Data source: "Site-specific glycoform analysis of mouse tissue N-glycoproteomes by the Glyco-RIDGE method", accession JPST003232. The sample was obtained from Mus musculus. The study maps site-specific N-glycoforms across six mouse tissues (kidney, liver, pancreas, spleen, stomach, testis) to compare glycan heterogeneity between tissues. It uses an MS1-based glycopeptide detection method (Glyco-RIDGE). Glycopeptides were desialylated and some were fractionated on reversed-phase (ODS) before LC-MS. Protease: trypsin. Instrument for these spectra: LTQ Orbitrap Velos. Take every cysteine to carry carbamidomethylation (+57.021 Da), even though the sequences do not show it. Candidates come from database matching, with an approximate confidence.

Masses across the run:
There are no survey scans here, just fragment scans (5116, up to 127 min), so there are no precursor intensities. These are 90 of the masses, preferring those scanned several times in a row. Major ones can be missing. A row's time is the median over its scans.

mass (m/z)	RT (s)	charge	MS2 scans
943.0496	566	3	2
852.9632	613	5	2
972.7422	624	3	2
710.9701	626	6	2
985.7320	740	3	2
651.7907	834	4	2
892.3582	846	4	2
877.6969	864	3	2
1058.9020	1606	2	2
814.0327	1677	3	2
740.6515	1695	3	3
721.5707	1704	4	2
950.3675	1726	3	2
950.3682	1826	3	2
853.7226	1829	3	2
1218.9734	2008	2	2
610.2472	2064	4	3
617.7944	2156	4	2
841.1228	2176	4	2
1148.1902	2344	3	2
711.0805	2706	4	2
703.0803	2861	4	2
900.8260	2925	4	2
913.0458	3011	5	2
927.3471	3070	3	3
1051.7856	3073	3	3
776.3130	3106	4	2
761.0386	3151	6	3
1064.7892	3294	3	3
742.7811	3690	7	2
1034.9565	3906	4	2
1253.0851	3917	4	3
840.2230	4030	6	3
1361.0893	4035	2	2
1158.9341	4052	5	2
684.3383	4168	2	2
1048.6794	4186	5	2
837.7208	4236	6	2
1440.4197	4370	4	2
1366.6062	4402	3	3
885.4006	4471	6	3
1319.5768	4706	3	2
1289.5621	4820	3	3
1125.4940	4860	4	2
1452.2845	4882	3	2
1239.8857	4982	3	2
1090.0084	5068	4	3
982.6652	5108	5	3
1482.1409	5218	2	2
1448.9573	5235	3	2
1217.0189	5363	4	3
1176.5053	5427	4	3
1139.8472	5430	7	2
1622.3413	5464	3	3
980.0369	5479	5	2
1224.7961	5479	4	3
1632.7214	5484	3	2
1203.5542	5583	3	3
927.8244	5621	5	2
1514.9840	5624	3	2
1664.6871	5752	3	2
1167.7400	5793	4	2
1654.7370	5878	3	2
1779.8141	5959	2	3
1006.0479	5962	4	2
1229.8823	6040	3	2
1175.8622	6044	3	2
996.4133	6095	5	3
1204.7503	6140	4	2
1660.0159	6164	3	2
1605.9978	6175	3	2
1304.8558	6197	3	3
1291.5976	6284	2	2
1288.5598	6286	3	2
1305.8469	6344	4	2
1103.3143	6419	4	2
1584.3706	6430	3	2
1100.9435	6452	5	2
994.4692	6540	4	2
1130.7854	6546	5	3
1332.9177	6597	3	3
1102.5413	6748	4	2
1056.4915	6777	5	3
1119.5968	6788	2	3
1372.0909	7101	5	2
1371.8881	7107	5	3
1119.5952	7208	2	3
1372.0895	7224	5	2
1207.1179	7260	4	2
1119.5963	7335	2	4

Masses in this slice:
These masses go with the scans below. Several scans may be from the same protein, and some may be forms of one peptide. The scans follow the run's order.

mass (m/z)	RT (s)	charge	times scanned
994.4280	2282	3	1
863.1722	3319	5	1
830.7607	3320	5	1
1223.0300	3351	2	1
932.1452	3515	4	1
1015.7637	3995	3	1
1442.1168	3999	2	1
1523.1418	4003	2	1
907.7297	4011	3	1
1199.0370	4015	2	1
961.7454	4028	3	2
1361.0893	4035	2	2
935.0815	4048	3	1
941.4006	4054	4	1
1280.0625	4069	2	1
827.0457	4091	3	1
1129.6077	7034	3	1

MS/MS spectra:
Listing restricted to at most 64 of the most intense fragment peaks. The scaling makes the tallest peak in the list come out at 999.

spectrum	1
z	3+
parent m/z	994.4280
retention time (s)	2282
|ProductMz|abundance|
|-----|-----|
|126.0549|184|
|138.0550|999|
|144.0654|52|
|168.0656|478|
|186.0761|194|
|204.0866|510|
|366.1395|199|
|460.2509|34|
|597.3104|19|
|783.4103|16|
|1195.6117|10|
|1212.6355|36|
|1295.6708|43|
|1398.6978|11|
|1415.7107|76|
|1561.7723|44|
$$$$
Peak identities:
- HexNAc fragment oxonium, 138.0550
- HexNAc fragment oxonium, 144.0654
- HexNAc-2H2O oxonium, 168.0656
- HexNAc-H2O oxonium, 186.0761
- HexNAc oxonium, 204.0866
- HexHexNAc oxonium, 366.1395
- y4, 460.2509
- y5, 597.3104
- y7, 783.4103
- Y0, 1212.6355
- Y1, 1415.7107
- Y1+Fuc, 1561.7723
Top hit: N[+1768.6395]TTISVHPSTR (high)
Protein: Vascular cell adhesion protein 1 (Vcam1, P29533)

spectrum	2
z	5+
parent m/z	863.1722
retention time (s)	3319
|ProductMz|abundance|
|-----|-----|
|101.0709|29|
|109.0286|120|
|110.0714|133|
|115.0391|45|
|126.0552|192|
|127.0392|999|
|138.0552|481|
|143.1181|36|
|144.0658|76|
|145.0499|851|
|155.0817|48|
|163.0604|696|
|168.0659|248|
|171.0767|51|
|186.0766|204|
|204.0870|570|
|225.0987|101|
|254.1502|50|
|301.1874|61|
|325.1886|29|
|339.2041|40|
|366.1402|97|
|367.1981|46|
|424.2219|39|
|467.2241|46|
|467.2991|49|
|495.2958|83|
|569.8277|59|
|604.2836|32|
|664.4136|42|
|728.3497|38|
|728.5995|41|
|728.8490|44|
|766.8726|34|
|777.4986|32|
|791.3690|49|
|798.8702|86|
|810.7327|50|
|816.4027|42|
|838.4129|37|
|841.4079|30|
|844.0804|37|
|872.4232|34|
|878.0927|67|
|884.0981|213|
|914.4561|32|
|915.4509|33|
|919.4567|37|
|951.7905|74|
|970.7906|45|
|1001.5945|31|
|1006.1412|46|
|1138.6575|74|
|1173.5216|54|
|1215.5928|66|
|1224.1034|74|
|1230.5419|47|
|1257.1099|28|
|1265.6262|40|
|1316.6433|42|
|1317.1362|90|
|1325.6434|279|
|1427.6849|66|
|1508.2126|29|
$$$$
Peak identities:
- immonium H, 110.0714
- HexNAc fragment oxonium, 138.0552
- HexNAc fragment oxonium, 144.0658
- HexNAc-2H2O oxonium, 168.0659
- HexNAc-H2O oxonium, 186.0766
- HexNAc oxonium, 204.0870
- b2, 225.0987
- HexHexNAc oxonium, 366.1402
- b4, 467.2241
- y9²⁺, 569.8277
- b5, 604.2836
- y5, 664.4136
- y6, 777.4986
- Y0³⁺, 816.4027
- Y1³⁺, 884.0981
- Y2³⁺, 951.7905
- y8, 1001.5945
- y9, 1138.6575
- Y0²⁺, 1224.1034
- Y1²⁺, 1325.6434
- Y3²⁺, 1508.2126
Top hit: HSIEHFNN[+1864.6342]NTDHSHLFTLRK (high)
Protein: Kininogen-1 (Kng1, O08677)

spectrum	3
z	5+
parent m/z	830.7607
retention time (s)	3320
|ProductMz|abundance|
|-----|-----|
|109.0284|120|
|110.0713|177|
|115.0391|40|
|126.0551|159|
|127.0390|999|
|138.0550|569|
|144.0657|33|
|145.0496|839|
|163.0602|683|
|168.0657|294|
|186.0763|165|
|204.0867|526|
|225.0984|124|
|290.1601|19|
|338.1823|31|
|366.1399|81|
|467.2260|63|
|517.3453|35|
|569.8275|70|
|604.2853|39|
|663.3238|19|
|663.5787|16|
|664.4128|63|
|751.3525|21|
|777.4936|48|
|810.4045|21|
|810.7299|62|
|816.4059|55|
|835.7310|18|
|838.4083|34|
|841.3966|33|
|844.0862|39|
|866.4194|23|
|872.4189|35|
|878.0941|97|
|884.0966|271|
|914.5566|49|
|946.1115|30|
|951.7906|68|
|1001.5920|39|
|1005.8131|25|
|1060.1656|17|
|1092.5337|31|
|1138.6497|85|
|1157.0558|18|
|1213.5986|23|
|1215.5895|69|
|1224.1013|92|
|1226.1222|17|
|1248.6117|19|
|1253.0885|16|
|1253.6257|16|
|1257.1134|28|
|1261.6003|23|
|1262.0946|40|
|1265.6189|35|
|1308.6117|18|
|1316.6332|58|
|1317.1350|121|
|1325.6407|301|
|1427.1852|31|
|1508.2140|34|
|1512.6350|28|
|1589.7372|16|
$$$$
Peak identities:
- immonium H, 110.0713
- HexNAc fragment oxonium, 138.0550
- HexNAc fragment oxonium, 144.0657
- HexNAc-2H2O oxonium, 168.0657
- HexNAc-H2O oxonium, 186.0763
- HexNAc oxonium, 204.0867
- b2, 225.0984
- b3, 338.1823
- HexHexNAc oxonium, 366.1399
- b4, 467.2260
- y4, 517.3453
- y9²⁺, 569.8275
- b5, 604.2853
- Y1⁴⁺, 663.3238
- Y1⁴⁺ 13C, 663.5787
- y5, 664.4128
- b6, 751.3525
- y6, 777.4936
- Y0³⁺, 816.4059
- Y1³⁺, 884.0966
- y7, 914.5566
- Y2³⁺, 951.7906
- y8, 1001.5920
- Y3³⁺, 1005.8131
- y9, 1138.6497
- Y0²⁺, 1224.1013
- Y1²⁺, 1325.6407
- Y2²⁺, 1427.1852
- Y3²⁺, 1508.2140
Top hit: HSIEHFNN[+1702.5813]NTDHSHLFTLRK (high)
Protein: Kininogen-1 (Kng1, O08677)

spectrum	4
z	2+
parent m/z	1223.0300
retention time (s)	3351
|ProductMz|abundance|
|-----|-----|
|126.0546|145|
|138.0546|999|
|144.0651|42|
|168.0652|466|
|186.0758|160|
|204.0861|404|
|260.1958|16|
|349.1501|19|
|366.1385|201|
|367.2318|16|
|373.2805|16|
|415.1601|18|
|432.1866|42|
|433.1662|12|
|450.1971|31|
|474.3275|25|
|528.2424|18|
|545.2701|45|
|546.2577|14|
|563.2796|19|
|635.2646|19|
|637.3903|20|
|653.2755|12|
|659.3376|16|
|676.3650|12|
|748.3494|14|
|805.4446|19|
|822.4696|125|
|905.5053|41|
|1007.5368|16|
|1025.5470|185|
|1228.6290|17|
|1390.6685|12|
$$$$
Peak identities:
- HexNAc fragment oxonium, 138.0546
- HexNAc fragment oxonium, 144.0651
- HexNAc-2H2O oxonium, 168.0652
- HexNAc-H2O oxonium, 186.0758
- HexNAc oxonium, 204.0861
- y2, 260.1958
- b3, 349.1501
- HexHexNAc oxonium, 366.1385
- y3, 373.2805
- b4-H2O, 432.1866
- b4-NH3, 433.1662
- b4, 450.1971
- y4, 474.3275
- b5-H2O, 545.2701
- b5-NH3, 546.2577
- b5, 563.2796
- y5, 637.3903
- b6-NH3, 659.3376
- b6, 676.3650
- Y0, 822.4696
- Y1, 1025.5470
- Y2, 1228.6290
- Y3, 1390.6685
Top hit: AN[+1622.5816]YTILK (high)
Protein: Desmocollin-2 (Dsc2, P55292)

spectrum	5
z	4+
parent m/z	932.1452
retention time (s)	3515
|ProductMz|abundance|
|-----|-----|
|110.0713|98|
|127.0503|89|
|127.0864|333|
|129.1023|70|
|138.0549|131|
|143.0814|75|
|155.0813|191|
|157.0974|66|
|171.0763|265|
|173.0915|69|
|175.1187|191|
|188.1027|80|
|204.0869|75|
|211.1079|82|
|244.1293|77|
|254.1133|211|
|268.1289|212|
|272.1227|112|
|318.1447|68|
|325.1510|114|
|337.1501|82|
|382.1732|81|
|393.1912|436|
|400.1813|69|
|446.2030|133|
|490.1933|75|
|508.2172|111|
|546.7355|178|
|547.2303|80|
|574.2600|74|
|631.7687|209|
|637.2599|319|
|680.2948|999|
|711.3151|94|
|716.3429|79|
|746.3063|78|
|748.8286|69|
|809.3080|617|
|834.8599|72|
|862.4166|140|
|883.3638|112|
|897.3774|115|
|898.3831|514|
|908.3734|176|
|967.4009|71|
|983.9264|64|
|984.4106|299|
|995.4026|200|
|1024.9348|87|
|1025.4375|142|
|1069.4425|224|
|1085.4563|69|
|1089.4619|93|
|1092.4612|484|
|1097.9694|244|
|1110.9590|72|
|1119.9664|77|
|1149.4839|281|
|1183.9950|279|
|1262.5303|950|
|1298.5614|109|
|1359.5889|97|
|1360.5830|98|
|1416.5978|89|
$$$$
Peak identities:
- immonium H, 110.0713
- internal GP-CO, 127.0864
- internal VG-CO, 129.1023
- internal P[+15.9949]G-CO, 143.0814
- internal GP, 155.0813
- internal VG, 157.0974
- internal P[+15.9949]G, 171.0763
- internal TA, 173.0915
- y1, 175.1187
- internal PP[+15.9949], 211.1079
- internal SVG, 244.1293
- internal P[+15.9949]GT-H2O, 254.1133
- internal GPP[+15.9949], 268.1289
- internal P[+15.9949]GT, 272.1227
- internal P[+15.9949]GF, 318.1447
- internal GPP[+15.9949]G, 325.1510
- y3, 393.1912
- internal P[+15.9949]GTAG, 400.1813
- internal P[+15.9949]GFQ, 446.2030
- b5, 490.1933
- y4, 508.2172
- y10²⁺, 546.7355
- internal P[+15.9949]GFQGA, 574.2600
- y12²⁺, 631.7687
- y5, 637.2599
- y13²⁺, 680.2948
- b8, 746.3063
- y7, 809.3080
- b17²⁺, 834.8599
- b9, 883.3638
- y8, 908.3734
- b20²⁺, 984.4106
- y9, 995.4026
- y10, 1092.4612
- b23-H2O²⁺, 1110.9590
- b23²⁺, 1119.9664
- y11, 1149.4839
- b25²⁺, 1183.9950
- y12, 1262.5303
- y13, 1359.5889
- y13 13C, 1360.5830
- y14, 1416.5978
Top hit: GDP[+15.9949]GFQGAHGEP[+15.9949]GSRGEP[+15.9949]GEP[+15.9949]GTAGPP[+15.9949]GPSVGDEDSMR (moderate)
Protein: Collagen alpha-2(IV) chain (Col4a2, P08122), if the peptide is right

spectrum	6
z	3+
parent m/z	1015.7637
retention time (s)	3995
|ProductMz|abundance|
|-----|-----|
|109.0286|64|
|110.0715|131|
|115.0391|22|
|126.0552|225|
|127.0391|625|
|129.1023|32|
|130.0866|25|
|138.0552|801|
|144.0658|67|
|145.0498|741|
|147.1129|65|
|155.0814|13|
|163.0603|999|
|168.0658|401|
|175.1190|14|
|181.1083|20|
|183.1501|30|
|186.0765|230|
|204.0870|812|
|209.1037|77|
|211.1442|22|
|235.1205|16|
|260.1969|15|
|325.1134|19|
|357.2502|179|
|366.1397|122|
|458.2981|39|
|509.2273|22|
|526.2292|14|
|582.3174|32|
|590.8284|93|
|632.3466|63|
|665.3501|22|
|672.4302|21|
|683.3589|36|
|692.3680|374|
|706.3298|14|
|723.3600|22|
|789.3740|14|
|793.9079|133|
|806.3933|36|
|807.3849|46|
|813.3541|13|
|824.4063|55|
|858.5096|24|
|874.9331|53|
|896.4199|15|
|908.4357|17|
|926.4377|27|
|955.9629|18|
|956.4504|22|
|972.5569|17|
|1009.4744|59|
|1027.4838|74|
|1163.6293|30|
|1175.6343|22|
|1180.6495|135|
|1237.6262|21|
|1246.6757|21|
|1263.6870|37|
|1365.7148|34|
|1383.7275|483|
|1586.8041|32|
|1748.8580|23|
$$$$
Peak identities:
- immonium H, 110.0715
- y1-H2O, 129.1023
- y1-NH3, 130.0866
- HexNAc fragment oxonium, 138.0552
- HexNAc fragment oxonium, 144.0658
- y1, 147.1129
- HexNAc-2H2O oxonium, 168.0658
- a2, 181.1083
- internal PL-CO, 183.1501
- HexNAc-H2O oxonium, 186.0765
- HexNAc oxonium, 204.0870
- b2, 209.1037
- internal PL, 211.1442
- y2, 260.1969
- y3, 357.2502
- HexHexNAc oxonium, 366.1397
- y4, 458.2981
- b4, 509.2273
- Y0²⁺, 590.8284
- y6, 672.4302
- Y1²⁺, 692.3680
- b6-NH3, 706.3298
- b6, 723.3600
- Y2²⁺, 793.9079
- b7-H2O, 806.3933
- b7-NH3, 807.3849
- b7, 824.4063
- y7, 858.5096
- Y3²⁺, 874.9331
- Y4²⁺, 955.9629
- y8, 972.5569
- Y0, 1180.6495
- Y1, 1383.7275
- Y2, 1586.8041
- Y3, 1748.8580
Top hit: HAN[+1864.6342]WTLTPLK (high)
Protein: Serum paraoxonase/arylesterase 1 (Pon1, P52430)

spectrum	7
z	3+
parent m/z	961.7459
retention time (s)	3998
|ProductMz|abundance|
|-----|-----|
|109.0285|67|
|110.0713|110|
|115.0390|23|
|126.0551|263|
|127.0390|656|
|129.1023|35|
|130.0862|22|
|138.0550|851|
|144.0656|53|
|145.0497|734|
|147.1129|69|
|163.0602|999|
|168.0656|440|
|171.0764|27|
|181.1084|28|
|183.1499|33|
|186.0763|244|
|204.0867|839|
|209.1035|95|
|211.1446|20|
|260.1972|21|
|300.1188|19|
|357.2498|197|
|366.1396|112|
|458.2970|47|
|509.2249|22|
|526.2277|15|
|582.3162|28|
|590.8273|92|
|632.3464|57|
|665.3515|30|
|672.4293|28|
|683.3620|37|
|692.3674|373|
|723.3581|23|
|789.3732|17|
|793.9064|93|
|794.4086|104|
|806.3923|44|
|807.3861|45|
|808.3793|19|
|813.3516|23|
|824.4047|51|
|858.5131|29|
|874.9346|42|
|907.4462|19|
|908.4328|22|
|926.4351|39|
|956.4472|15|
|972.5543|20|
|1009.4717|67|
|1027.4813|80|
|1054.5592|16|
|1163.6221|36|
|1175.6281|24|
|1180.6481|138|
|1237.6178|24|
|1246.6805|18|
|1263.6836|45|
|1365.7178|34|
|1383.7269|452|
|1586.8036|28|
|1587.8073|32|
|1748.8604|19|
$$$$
Peak identities:
- immonium H, 110.0713
- y1-H2O, 129.1023
- y1-NH3, 130.0862
- HexNAc fragment oxonium, 138.0550
- HexNAc fragment oxonium, 144.0656
- y1, 147.1129
- HexNAc-2H2O oxonium, 168.0656
- a2, 181.1084
- internal PL-CO, 183.1499
- HexNAc-H2O oxonium, 186.0763
- HexNAc oxonium, 204.0867
- b2, 209.1035
- internal PL, 211.1446
- y2, 260.1972
- y3, 357.2498
- HexHexNAc oxonium, 366.1396
- y4, 458.2970
- b4, 509.2249
- Y0²⁺, 590.8273
- y6, 672.4293
- Y1²⁺, 692.3674
- b6, 723.3581
- Y2²⁺, 793.9064
- Y2²⁺ 13C, 794.4086
- b7-H2O, 806.3923
- b7-NH3, 807.3861
- b7, 824.4047
- y7, 858.5131
- Y3²⁺, 874.9346
- y8, 972.5543
- Y0, 1180.6481
- Y1, 1383.7269
- Y2, 1586.8036
- Y2 13C, 1587.8073
- Y3, 1748.8604
Top hit: HAN[+1702.5813]WTLTPLK (high)
Protein: Serum paraoxonase/arylesterase 1 (Pon1, P52430)

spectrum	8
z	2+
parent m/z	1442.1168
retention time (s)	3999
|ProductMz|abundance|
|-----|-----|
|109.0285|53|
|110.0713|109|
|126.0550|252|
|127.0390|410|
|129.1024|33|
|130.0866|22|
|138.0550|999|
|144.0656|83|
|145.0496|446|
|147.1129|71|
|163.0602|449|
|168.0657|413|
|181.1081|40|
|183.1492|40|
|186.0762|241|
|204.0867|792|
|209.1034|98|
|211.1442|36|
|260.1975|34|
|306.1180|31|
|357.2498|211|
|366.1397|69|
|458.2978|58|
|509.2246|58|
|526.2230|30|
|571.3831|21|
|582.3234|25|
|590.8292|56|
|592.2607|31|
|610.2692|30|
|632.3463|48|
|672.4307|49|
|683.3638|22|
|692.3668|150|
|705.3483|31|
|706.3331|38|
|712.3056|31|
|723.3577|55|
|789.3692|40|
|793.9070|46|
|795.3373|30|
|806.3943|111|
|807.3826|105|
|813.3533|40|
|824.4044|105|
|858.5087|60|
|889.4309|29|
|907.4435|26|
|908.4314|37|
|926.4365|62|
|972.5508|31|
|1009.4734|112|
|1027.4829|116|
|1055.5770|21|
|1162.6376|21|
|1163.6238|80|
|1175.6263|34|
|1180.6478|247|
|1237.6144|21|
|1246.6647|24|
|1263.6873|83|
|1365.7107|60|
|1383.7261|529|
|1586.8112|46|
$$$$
Peak identities:
- immonium H, 110.0713
- y1-H2O, 129.1024
- y1-NH3, 130.0866
- HexNAc fragment oxonium, 138.0550
- HexNAc fragment oxonium, 144.0656
- y1, 147.1129
- HexNAc-2H2O oxonium, 168.0657
- a2, 181.1081
- internal PL-CO, 183.1492
- HexNAc-H2O oxonium, 186.0762
- HexNAc oxonium, 204.0867
- b2, 209.1034
- internal PL, 211.1442
- y2, 260.1975
- b3-NH3, 306.1180
- y3, 357.2498
- HexHexNAc oxonium, 366.1397
- y4, 458.2978
- b4, 509.2246
- y5, 571.3831
- Y0²⁺, 590.8292
- b5-H2O, 592.2607
- b5, 610.2692
- y6, 672.4307
- Y1²⁺, 692.3668
- b6-H2O, 705.3483
- b6-NH3, 706.3331
- b6, 723.3577
- Y2²⁺, 793.9070
- b7-H2O, 806.3943
- b7-NH3, 807.3826
- b7, 824.4044
- y7, 858.5087
- y8, 972.5508
- Y0, 1180.6478
- Y1, 1383.7261
- Y2, 1586.8112
Top hit: HAN[+1702.5813]WTLTPLK (high)
Protein: Serum paraoxonase/arylesterase 1 (Pon1, P52430)

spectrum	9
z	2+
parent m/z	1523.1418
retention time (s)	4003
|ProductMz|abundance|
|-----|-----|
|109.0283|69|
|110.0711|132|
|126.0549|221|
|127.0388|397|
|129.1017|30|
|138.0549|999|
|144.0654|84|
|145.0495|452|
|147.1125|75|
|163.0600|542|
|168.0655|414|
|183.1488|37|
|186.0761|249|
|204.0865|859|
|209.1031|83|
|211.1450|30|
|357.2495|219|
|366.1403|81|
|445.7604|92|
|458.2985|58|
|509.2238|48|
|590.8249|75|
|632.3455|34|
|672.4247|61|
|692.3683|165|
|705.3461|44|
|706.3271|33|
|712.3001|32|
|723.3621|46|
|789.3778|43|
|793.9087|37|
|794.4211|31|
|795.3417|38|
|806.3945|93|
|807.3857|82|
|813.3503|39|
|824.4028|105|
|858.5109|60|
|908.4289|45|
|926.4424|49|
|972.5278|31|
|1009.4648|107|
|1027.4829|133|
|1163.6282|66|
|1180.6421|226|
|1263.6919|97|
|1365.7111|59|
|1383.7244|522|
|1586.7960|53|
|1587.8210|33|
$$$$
Peak identities:
- immonium H, 110.0711
- y1-H2O, 129.1017
- HexNAc fragment oxonium, 138.0549
- HexNAc fragment oxonium, 144.0654
- y1, 147.1125
- HexNAc-2H2O oxonium, 168.0655
- internal PL-CO, 183.1488
- HexNAc-H2O oxonium, 186.0761
- HexNAc oxonium, 204.0865
- b2, 209.1031
- internal PL, 211.1450
- y3, 357.2495
- HexHexNAc oxonium, 366.1403
- y4, 458.2985
- b4, 509.2238
- Y0²⁺, 590.8249
- y6, 672.4247
- Y1²⁺, 692.3683
- b6-H2O, 705.3461
- b6-NH3, 706.3271
- b6, 723.3621
- Y2²⁺, 793.9087
- b7-H2O, 806.3945
- b7-NH3, 807.3857
- b7, 824.4028
- y7, 858.5109
- Y0, 1180.6421
- Y1, 1383.7244
- Y2, 1586.7960
Top hit: HAN[+1864.6342]WTLTPLK (high)
Protein: Serum paraoxonase/arylesterase 1 (Pon1, P52430)

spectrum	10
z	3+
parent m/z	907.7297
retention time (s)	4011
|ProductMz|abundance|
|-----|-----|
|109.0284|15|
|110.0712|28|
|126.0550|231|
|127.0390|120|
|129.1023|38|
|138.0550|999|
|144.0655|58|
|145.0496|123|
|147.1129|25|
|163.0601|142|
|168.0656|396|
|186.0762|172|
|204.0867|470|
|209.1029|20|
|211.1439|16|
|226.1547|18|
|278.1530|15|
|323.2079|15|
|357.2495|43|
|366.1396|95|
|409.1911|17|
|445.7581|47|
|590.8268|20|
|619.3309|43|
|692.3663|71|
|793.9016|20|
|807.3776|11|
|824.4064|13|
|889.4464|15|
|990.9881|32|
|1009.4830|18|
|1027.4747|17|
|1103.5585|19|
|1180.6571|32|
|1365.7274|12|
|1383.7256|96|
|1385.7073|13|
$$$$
Peak identities:
- immonium H, 110.0712
- y1-H2O, 129.1023
- HexNAc fragment oxonium, 138.0550
- HexNAc fragment oxonium, 144.0655
- y1, 147.1129
- HexNAc-2H2O oxonium, 168.0656
- HexNAc-H2O oxonium, 186.0762
- HexNAc oxonium, 204.0867
- b2, 209.1029
- internal PL, 211.1439
- y3, 357.2495
- HexHexNAc oxonium, 366.1396
- Y0²⁺, 590.8268
- Y1²⁺, 692.3663
- Y2²⁺, 793.9016
- b7-NH3, 807.3776
- b7, 824.4064
- Y0, 1180.6571
- Y1, 1383.7256
Top hit: HAN[+1540.5285]WTLTPLK (high)
Protein: Serum paraoxonase/arylesterase 1 (Pon1, P52430)

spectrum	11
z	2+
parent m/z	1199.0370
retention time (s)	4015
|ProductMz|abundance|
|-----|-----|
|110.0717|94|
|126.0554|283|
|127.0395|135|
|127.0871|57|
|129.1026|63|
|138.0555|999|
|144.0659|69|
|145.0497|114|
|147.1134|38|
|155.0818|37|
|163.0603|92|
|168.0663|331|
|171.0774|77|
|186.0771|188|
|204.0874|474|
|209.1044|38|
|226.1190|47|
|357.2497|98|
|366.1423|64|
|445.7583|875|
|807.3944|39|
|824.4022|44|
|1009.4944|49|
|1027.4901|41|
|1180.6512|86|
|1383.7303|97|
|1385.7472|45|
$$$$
Peak identities:
- immonium H, 110.0717
- y1-H2O, 129.1026
- HexNAc fragment oxonium, 138.0555
- HexNAc fragment oxonium, 144.0659
- y1, 147.1134
- HexNAc-2H2O oxonium, 168.0663
- HexNAc-H2O oxonium, 186.0771
- HexNAc oxonium, 204.0874
- b2, 209.1044
- y3, 357.2497
- HexHexNAc oxonium, 366.1423
- b7-NH3, 807.3944
- b7, 824.4022
- Y0, 1180.6512
- Y1, 1383.7303
Top hit: HAN[+1216.4229]WTLTPLK (high)
Protein: Serum paraoxonase/arylesterase 1 (Pon1, P52430)

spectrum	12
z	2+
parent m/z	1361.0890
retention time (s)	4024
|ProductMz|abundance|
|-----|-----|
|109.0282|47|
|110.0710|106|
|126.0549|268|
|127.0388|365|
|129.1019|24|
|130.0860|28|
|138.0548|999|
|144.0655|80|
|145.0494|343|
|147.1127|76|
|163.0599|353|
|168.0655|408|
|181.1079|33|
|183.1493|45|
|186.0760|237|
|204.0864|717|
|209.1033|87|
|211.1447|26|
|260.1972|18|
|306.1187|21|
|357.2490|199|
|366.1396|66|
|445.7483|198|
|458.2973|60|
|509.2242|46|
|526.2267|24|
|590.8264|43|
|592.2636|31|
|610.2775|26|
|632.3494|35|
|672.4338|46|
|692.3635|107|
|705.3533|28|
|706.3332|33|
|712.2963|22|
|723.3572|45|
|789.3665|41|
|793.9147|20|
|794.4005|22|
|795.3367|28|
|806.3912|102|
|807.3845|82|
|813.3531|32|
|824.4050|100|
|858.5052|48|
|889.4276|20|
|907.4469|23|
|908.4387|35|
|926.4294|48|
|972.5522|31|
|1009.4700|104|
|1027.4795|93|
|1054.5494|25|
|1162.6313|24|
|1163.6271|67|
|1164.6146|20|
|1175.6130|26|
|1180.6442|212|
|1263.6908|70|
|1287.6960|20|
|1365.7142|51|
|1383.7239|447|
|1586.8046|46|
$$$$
Peak identities:
- immonium H, 110.0710
- y1-H2O, 129.1019
- y1-NH3, 130.0860
- HexNAc fragment oxonium, 138.0548
- HexNAc fragment oxonium, 144.0655
- y1, 147.1127
- HexNAc-2H2O oxonium, 168.0655
- a2, 181.1079
- internal PL-CO, 183.1493
- HexNAc-H2O oxonium, 186.0760
- HexNAc oxonium, 204.0864
- b2, 209.1033
- internal PL, 211.1447
- y2, 260.1972
- b3-NH3, 306.1187
- y3, 357.2490
- HexHexNAc oxonium, 366.1396
- y4, 458.2973
- b4, 509.2242
- Y0²⁺, 590.8264
- b5-H2O, 592.2636
- b5, 610.2775
- y6, 672.4338
- Y1²⁺, 692.3635
- b6-H2O, 705.3533
- b6-NH3, 706.3332
- b6, 723.3572
- b7-H2O, 806.3912
- b7-NH3, 807.3845
- b7, 824.4050
- y7, 858.5052
- y8, 972.5522
- Y0, 1180.6442
- Y1, 1383.7239
- Y2, 1586.8046
Top hit: HAN[+1540.5285]WTLTPLK (high)
Protein: Serum paraoxonase/arylesterase 1 (Pon1, P52430)

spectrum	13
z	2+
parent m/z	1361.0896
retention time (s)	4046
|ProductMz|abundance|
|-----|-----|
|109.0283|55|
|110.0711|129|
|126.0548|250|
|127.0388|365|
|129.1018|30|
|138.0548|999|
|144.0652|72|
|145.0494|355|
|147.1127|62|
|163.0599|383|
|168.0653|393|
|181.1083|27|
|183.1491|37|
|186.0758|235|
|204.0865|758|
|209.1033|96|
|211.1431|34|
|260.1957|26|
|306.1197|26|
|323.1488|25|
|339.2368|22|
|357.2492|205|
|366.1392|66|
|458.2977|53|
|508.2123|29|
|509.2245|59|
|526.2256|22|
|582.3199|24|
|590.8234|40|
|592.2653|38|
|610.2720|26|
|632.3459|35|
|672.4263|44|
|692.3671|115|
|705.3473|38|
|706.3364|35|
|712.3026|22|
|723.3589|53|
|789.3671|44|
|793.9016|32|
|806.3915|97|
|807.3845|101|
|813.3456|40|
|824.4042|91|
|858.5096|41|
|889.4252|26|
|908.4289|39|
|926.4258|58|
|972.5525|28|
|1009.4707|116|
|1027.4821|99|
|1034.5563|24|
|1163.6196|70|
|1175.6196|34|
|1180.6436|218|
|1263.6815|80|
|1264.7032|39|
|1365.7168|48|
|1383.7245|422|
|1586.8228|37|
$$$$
Peak identities:
- immonium H, 110.0711
- y1-H2O, 129.1018
- HexNAc fragment oxonium, 138.0548
- HexNAc fragment oxonium, 144.0652
- y1, 147.1127
- HexNAc-2H2O oxonium, 168.0653
- a2, 181.1083
- internal PL-CO, 183.1491
- HexNAc-H2O oxonium, 186.0758
- HexNAc oxonium, 204.0865
- b2, 209.1033
- internal PL, 211.1431
- y2, 260.1957
- b3-NH3, 306.1197
- b3, 323.1488
- y3-H2O, 339.2368
- y3, 357.2492
- HexHexNAc oxonium, 366.1392
- y4, 458.2977
- b4, 509.2245
- Y0²⁺, 590.8234
- b5-H2O, 592.2653
- b5, 610.2720
- y6, 672.4263
- Y1²⁺, 692.3671
- b6-H2O, 705.3473
- b6-NH3, 706.3364
- b6, 723.3589
- Y2²⁺, 793.9016
- b7-H2O, 806.3915
- b7-NH3, 807.3845
- b7, 824.4042
- y7, 858.5096
- y8, 972.5525
- Y0, 1180.6436
- Y1, 1383.7245
- Y2, 1586.8228
Top hit: HAN[+1540.5285]WTLTPLK (high)
Protein: Serum paraoxonase/arylesterase 1 (Pon1, P52430)

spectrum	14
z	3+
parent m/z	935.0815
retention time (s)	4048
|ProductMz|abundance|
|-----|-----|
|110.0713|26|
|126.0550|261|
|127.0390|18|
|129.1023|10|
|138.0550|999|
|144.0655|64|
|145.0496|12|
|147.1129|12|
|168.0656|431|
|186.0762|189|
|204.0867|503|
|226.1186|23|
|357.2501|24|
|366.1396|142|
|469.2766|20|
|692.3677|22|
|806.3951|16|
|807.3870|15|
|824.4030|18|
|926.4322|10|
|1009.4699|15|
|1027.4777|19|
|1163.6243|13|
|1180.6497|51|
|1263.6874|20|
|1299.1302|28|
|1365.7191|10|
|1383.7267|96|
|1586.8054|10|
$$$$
Peak identities:
- immonium H, 110.0713
- y1-H2O, 129.1023
- HexNAc fragment oxonium, 138.0550
- HexNAc fragment oxonium, 144.0655
- y1, 147.1129
- HexNAc-2H2O oxonium, 168.0656
- HexNAc-H2O oxonium, 186.0762
- HexNAc oxonium, 204.0867
- y3, 357.2501
- HexHexNAc oxonium, 366.1396
- Y1²⁺, 692.3677
- b7-H2O, 806.3951
- b7-NH3, 807.3870
- b7, 824.4030
- Y0, 1180.6497
- Y1, 1383.7267
- Y2, 1586.8054
Top hit: HAN[+1622.5816]WTLTPLK (high)
Protein: Serum paraoxonase/arylesterase 1 (Pon1, P52430)

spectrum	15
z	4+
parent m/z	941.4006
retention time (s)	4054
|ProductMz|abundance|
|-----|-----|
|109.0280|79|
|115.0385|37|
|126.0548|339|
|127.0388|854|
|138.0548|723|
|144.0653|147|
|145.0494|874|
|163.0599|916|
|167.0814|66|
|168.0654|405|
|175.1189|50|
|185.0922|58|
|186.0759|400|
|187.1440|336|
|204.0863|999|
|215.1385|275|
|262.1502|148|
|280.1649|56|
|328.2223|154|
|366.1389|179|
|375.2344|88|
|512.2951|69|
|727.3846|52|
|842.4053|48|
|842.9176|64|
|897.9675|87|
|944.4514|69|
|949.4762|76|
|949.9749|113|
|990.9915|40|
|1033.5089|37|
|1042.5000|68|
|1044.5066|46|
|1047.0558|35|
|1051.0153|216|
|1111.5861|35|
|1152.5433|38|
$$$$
Peak identities:
- HexNAc fragment oxonium, 138.0548
- HexNAc fragment oxonium, 144.0653
- HexNAc-2H2O oxonium, 168.0654
- y1, 175.1189
- HexNAc-H2O oxonium, 186.0759
- a2, 187.1440
- HexNAc oxonium, 204.0863
- b2, 215.1385
- y2, 262.1502
- b3, 328.2223
- HexHexNAc oxonium, 366.1389
- y3, 375.2344
- y4, 512.2951
- y6, 727.3846
- y14²⁺, 842.4053
- Y0²⁺, 949.4762
- Y0²⁺ 13C, 949.9749
- Y1²⁺, 1051.0153
Top hit: TILVDNNTWNNTHISR with an N-glycan of composition HexNAc2Hex9 (+1864.634 Da); the site is not settled (high)
Protein: Dolichyl-diphosphooligosaccharide--protein glycosyltransferase subunit STT3A (Stt3a, P46978)

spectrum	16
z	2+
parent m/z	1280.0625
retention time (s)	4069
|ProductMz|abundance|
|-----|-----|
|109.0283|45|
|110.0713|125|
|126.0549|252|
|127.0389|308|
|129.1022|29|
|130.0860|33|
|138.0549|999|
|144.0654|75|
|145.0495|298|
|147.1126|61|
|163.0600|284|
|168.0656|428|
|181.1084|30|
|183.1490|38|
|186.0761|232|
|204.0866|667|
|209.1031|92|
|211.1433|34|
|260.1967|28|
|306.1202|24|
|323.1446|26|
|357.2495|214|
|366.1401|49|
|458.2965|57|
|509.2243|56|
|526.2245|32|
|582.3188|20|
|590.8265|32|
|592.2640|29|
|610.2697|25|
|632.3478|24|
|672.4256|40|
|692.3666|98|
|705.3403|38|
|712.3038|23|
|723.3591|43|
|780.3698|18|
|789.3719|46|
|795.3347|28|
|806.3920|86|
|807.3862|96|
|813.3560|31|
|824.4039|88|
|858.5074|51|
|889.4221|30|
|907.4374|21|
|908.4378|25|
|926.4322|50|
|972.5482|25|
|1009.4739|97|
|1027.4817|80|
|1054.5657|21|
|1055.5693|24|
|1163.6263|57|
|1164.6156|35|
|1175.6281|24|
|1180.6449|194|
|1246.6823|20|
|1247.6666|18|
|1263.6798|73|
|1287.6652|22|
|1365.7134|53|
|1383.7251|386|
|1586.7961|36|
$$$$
Peak identities:
- immonium H, 110.0713
- y1-H2O, 129.1022
- y1-NH3, 130.0860
- HexNAc fragment oxonium, 138.0549
- HexNAc fragment oxonium, 144.0654
- y1, 147.1126
- HexNAc-2H2O oxonium, 168.0656
- a2, 181.1084
- internal PL-CO, 183.1490
- HexNAc-H2O oxonium, 186.0761
- HexNAc oxonium, 204.0866
- b2, 209.1031
- internal PL, 211.1433
- y2, 260.1967
- b3-NH3, 306.1202
- b3, 323.1446
- y3, 357.2495
- HexHexNAc oxonium, 366.1401
- y4, 458.2965
- b4, 509.2243
- Y0²⁺, 590.8265
- b5-H2O, 592.2640
- b5, 610.2697
- y6, 672.4256
- Y1²⁺, 692.3666
- b6-H2O, 705.3403
- b6, 723.3591
- b7-H2O, 806.3920
- b7, 824.4039
- y7, 858.5074
- y8, 972.5482
- Y0, 1180.6449
- Y1, 1383.7251
- Y2, 1586.7961
Top hit: HAN[+1378.4757]WTLTPLK (high)
Protein: Serum paraoxonase/arylesterase 1 (Pon1, P52430)

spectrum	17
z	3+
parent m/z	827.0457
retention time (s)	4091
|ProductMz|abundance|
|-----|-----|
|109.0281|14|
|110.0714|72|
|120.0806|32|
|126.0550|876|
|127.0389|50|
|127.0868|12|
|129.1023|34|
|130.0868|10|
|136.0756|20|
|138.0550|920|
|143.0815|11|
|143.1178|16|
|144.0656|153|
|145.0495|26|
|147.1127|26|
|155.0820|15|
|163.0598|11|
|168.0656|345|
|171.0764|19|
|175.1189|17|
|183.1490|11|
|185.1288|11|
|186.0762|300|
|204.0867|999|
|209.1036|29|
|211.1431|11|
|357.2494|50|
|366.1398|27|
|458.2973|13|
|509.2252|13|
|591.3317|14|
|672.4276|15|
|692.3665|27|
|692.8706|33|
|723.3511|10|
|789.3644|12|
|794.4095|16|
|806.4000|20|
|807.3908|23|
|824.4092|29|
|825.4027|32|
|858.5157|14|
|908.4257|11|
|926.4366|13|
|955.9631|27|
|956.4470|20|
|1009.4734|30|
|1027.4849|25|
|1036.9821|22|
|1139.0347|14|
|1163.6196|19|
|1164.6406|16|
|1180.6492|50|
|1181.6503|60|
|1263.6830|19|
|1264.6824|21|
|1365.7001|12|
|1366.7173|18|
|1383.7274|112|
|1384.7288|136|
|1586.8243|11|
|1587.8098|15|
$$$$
Peak identities:
- immonium H, 110.0714
- y1-H2O, 129.1023
- y1-NH3, 130.0868
- HexNAc fragment oxonium, 138.0550
- HexNAc fragment oxonium, 144.0656
- y1, 147.1127
- HexNAc-2H2O oxonium, 168.0656
- internal PL-CO, 183.1490
- HexNAc-H2O oxonium, 186.0762
- HexNAc oxonium, 204.0867
- b2, 209.1036
- internal PL, 211.1431
- y3, 357.2494
- HexHexNAc oxonium, 366.1398
- y4, 458.2973
- b4, 509.2252
- y6, 672.4276
- Y1²⁺, 692.3665
- Y1²⁺ 13C, 692.8706
- b6, 723.3511
- b7-H2O, 806.4000
- b7, 824.4092
- y7, 858.5157
- Y4²⁺, 955.9631
- Y5²⁺, 1036.9821
- Y0, 1180.6492
- Y0 13C, 1181.6503
- Y1, 1383.7274
- Y1 13C, 1384.7288
Top hit: HAN[+1298.4760]WTLTPLK (high)
Protein: Serum paraoxonase/arylesterase 1 (Pon1, P52430)

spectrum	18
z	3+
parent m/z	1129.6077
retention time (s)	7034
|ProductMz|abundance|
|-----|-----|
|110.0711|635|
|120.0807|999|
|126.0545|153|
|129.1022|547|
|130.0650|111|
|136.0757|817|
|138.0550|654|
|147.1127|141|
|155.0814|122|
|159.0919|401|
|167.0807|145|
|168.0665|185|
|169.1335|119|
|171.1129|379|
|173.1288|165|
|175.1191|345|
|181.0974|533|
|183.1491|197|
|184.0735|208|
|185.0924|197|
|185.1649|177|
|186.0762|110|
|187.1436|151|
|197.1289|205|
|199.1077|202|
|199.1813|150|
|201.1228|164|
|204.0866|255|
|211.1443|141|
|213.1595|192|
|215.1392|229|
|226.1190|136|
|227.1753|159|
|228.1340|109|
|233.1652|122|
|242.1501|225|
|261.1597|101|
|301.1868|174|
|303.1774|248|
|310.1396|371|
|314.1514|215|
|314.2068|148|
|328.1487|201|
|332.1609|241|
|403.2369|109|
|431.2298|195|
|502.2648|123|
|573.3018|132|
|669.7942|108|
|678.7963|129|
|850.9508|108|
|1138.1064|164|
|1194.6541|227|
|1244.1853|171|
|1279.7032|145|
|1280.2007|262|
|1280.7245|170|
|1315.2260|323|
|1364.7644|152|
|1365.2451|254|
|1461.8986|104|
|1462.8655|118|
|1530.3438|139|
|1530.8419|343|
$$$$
Peak identities:
- immonium F, 120.0807
- immonium W, 159.0919
- a2, 171.1129
- y1, 175.1191
- b2-H2O, 181.0974
- b2, 199.1077
- internal VAA, 242.1501
- y2, 303.1774
- b3-H2O, 310.1396
- internal PSF-H2O, 314.1514
- internal VIT, 314.2068
- b3, 328.1487
- internal PSF, 332.1609
- internal PSFV, 431.2298
- internal PSFVA, 502.2648
- internal PSFVAA, 573.3018
- y13²⁺, 850.9508
- y18²⁺, 1138.1064
- y19²⁺, 1194.6541
- y20²⁺, 1244.1853
- y21²⁺, 1279.7032
- y21²⁺ 13C, 1280.2007
- y22²⁺, 1315.2260
- y23²⁺, 1364.7644
- y26²⁺, 1530.3438
- y26²⁺ 13C, 1530.8419
Top hit: PTEPSFVAAVITIVFNPLFWNVVARWEQR (high)
Protein: Phosphatidylethanolamine N-methyltransferase (Pemt, Q61907)

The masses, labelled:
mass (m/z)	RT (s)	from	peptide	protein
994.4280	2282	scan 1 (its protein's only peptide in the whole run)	N[+1768.6395]TTISVHPSTR	Vcam1 (rests on one peptide)
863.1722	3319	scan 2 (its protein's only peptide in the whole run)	HSIEHFNN[+1864.6342]NTDHSHLFTLRK	Kng1 (rests on one peptide)
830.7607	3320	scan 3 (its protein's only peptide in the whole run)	HSIEHFNN[+1702.5813]NTDHSHLFTLRK	Kng1 (rests on one peptide)
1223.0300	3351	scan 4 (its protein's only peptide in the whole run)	AN[+1622.5816]YTILK	Dsc2 (rests on one peptide)
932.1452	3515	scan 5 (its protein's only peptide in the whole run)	GDP[+15.9949]GFQGAHGEP[+15.9949]GSRGEP[+15.9949]GEP[+15.9949]GTAGPP[+15.9949]GPSVGDEDSMR (uncertain)	Col4a2, if the peptide is right (rests on one peptide)
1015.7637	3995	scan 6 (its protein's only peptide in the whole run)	HAN[+1864.6342]WTLTPLK	Pon1 (rests on one peptide)
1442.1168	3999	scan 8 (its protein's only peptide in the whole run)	HAN[+1702.5813]WTLTPLK	Pon1 (rests on one peptide)
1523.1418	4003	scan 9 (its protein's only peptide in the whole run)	HAN[+1864.6342]WTLTPLK	Pon1 (rests on one peptide)
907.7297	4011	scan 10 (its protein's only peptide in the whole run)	HAN[+1540.5285]WTLTPLK	Pon1 (rests on one peptide)
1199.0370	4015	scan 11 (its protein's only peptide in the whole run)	HAN[+1216.4229]WTLTPLK	Pon1 (rests on one peptide)
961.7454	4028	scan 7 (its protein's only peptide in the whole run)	HAN[+1702.5813]WTLTPLK	Pon1 (rests on one peptide)
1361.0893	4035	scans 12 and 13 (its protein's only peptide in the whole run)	HAN[+1540.5285]WTLTPLK	Pon1 (rests on one peptide)
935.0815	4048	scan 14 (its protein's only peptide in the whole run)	HAN[+1622.5816]WTLTPLK	Pon1 (rests on one peptide)
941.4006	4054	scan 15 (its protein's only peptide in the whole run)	TILVDNNTWNNTHISR, carrying an N-glycan of composition HexNAc2Hex9 (+1864.634 Da) at an undetermined site	Stt3a (rests on one peptide)
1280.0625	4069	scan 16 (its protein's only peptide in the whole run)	HAN[+1378.4757]WTLTPLK	Pon1 (rests on one peptide)
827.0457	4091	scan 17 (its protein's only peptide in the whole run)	HAN[+1298.4760]WTLTPLK	Pon1 (rests on one peptide)
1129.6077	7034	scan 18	PTEPSFVAAVITIVFNPLFWNVVARWEQR	Pemt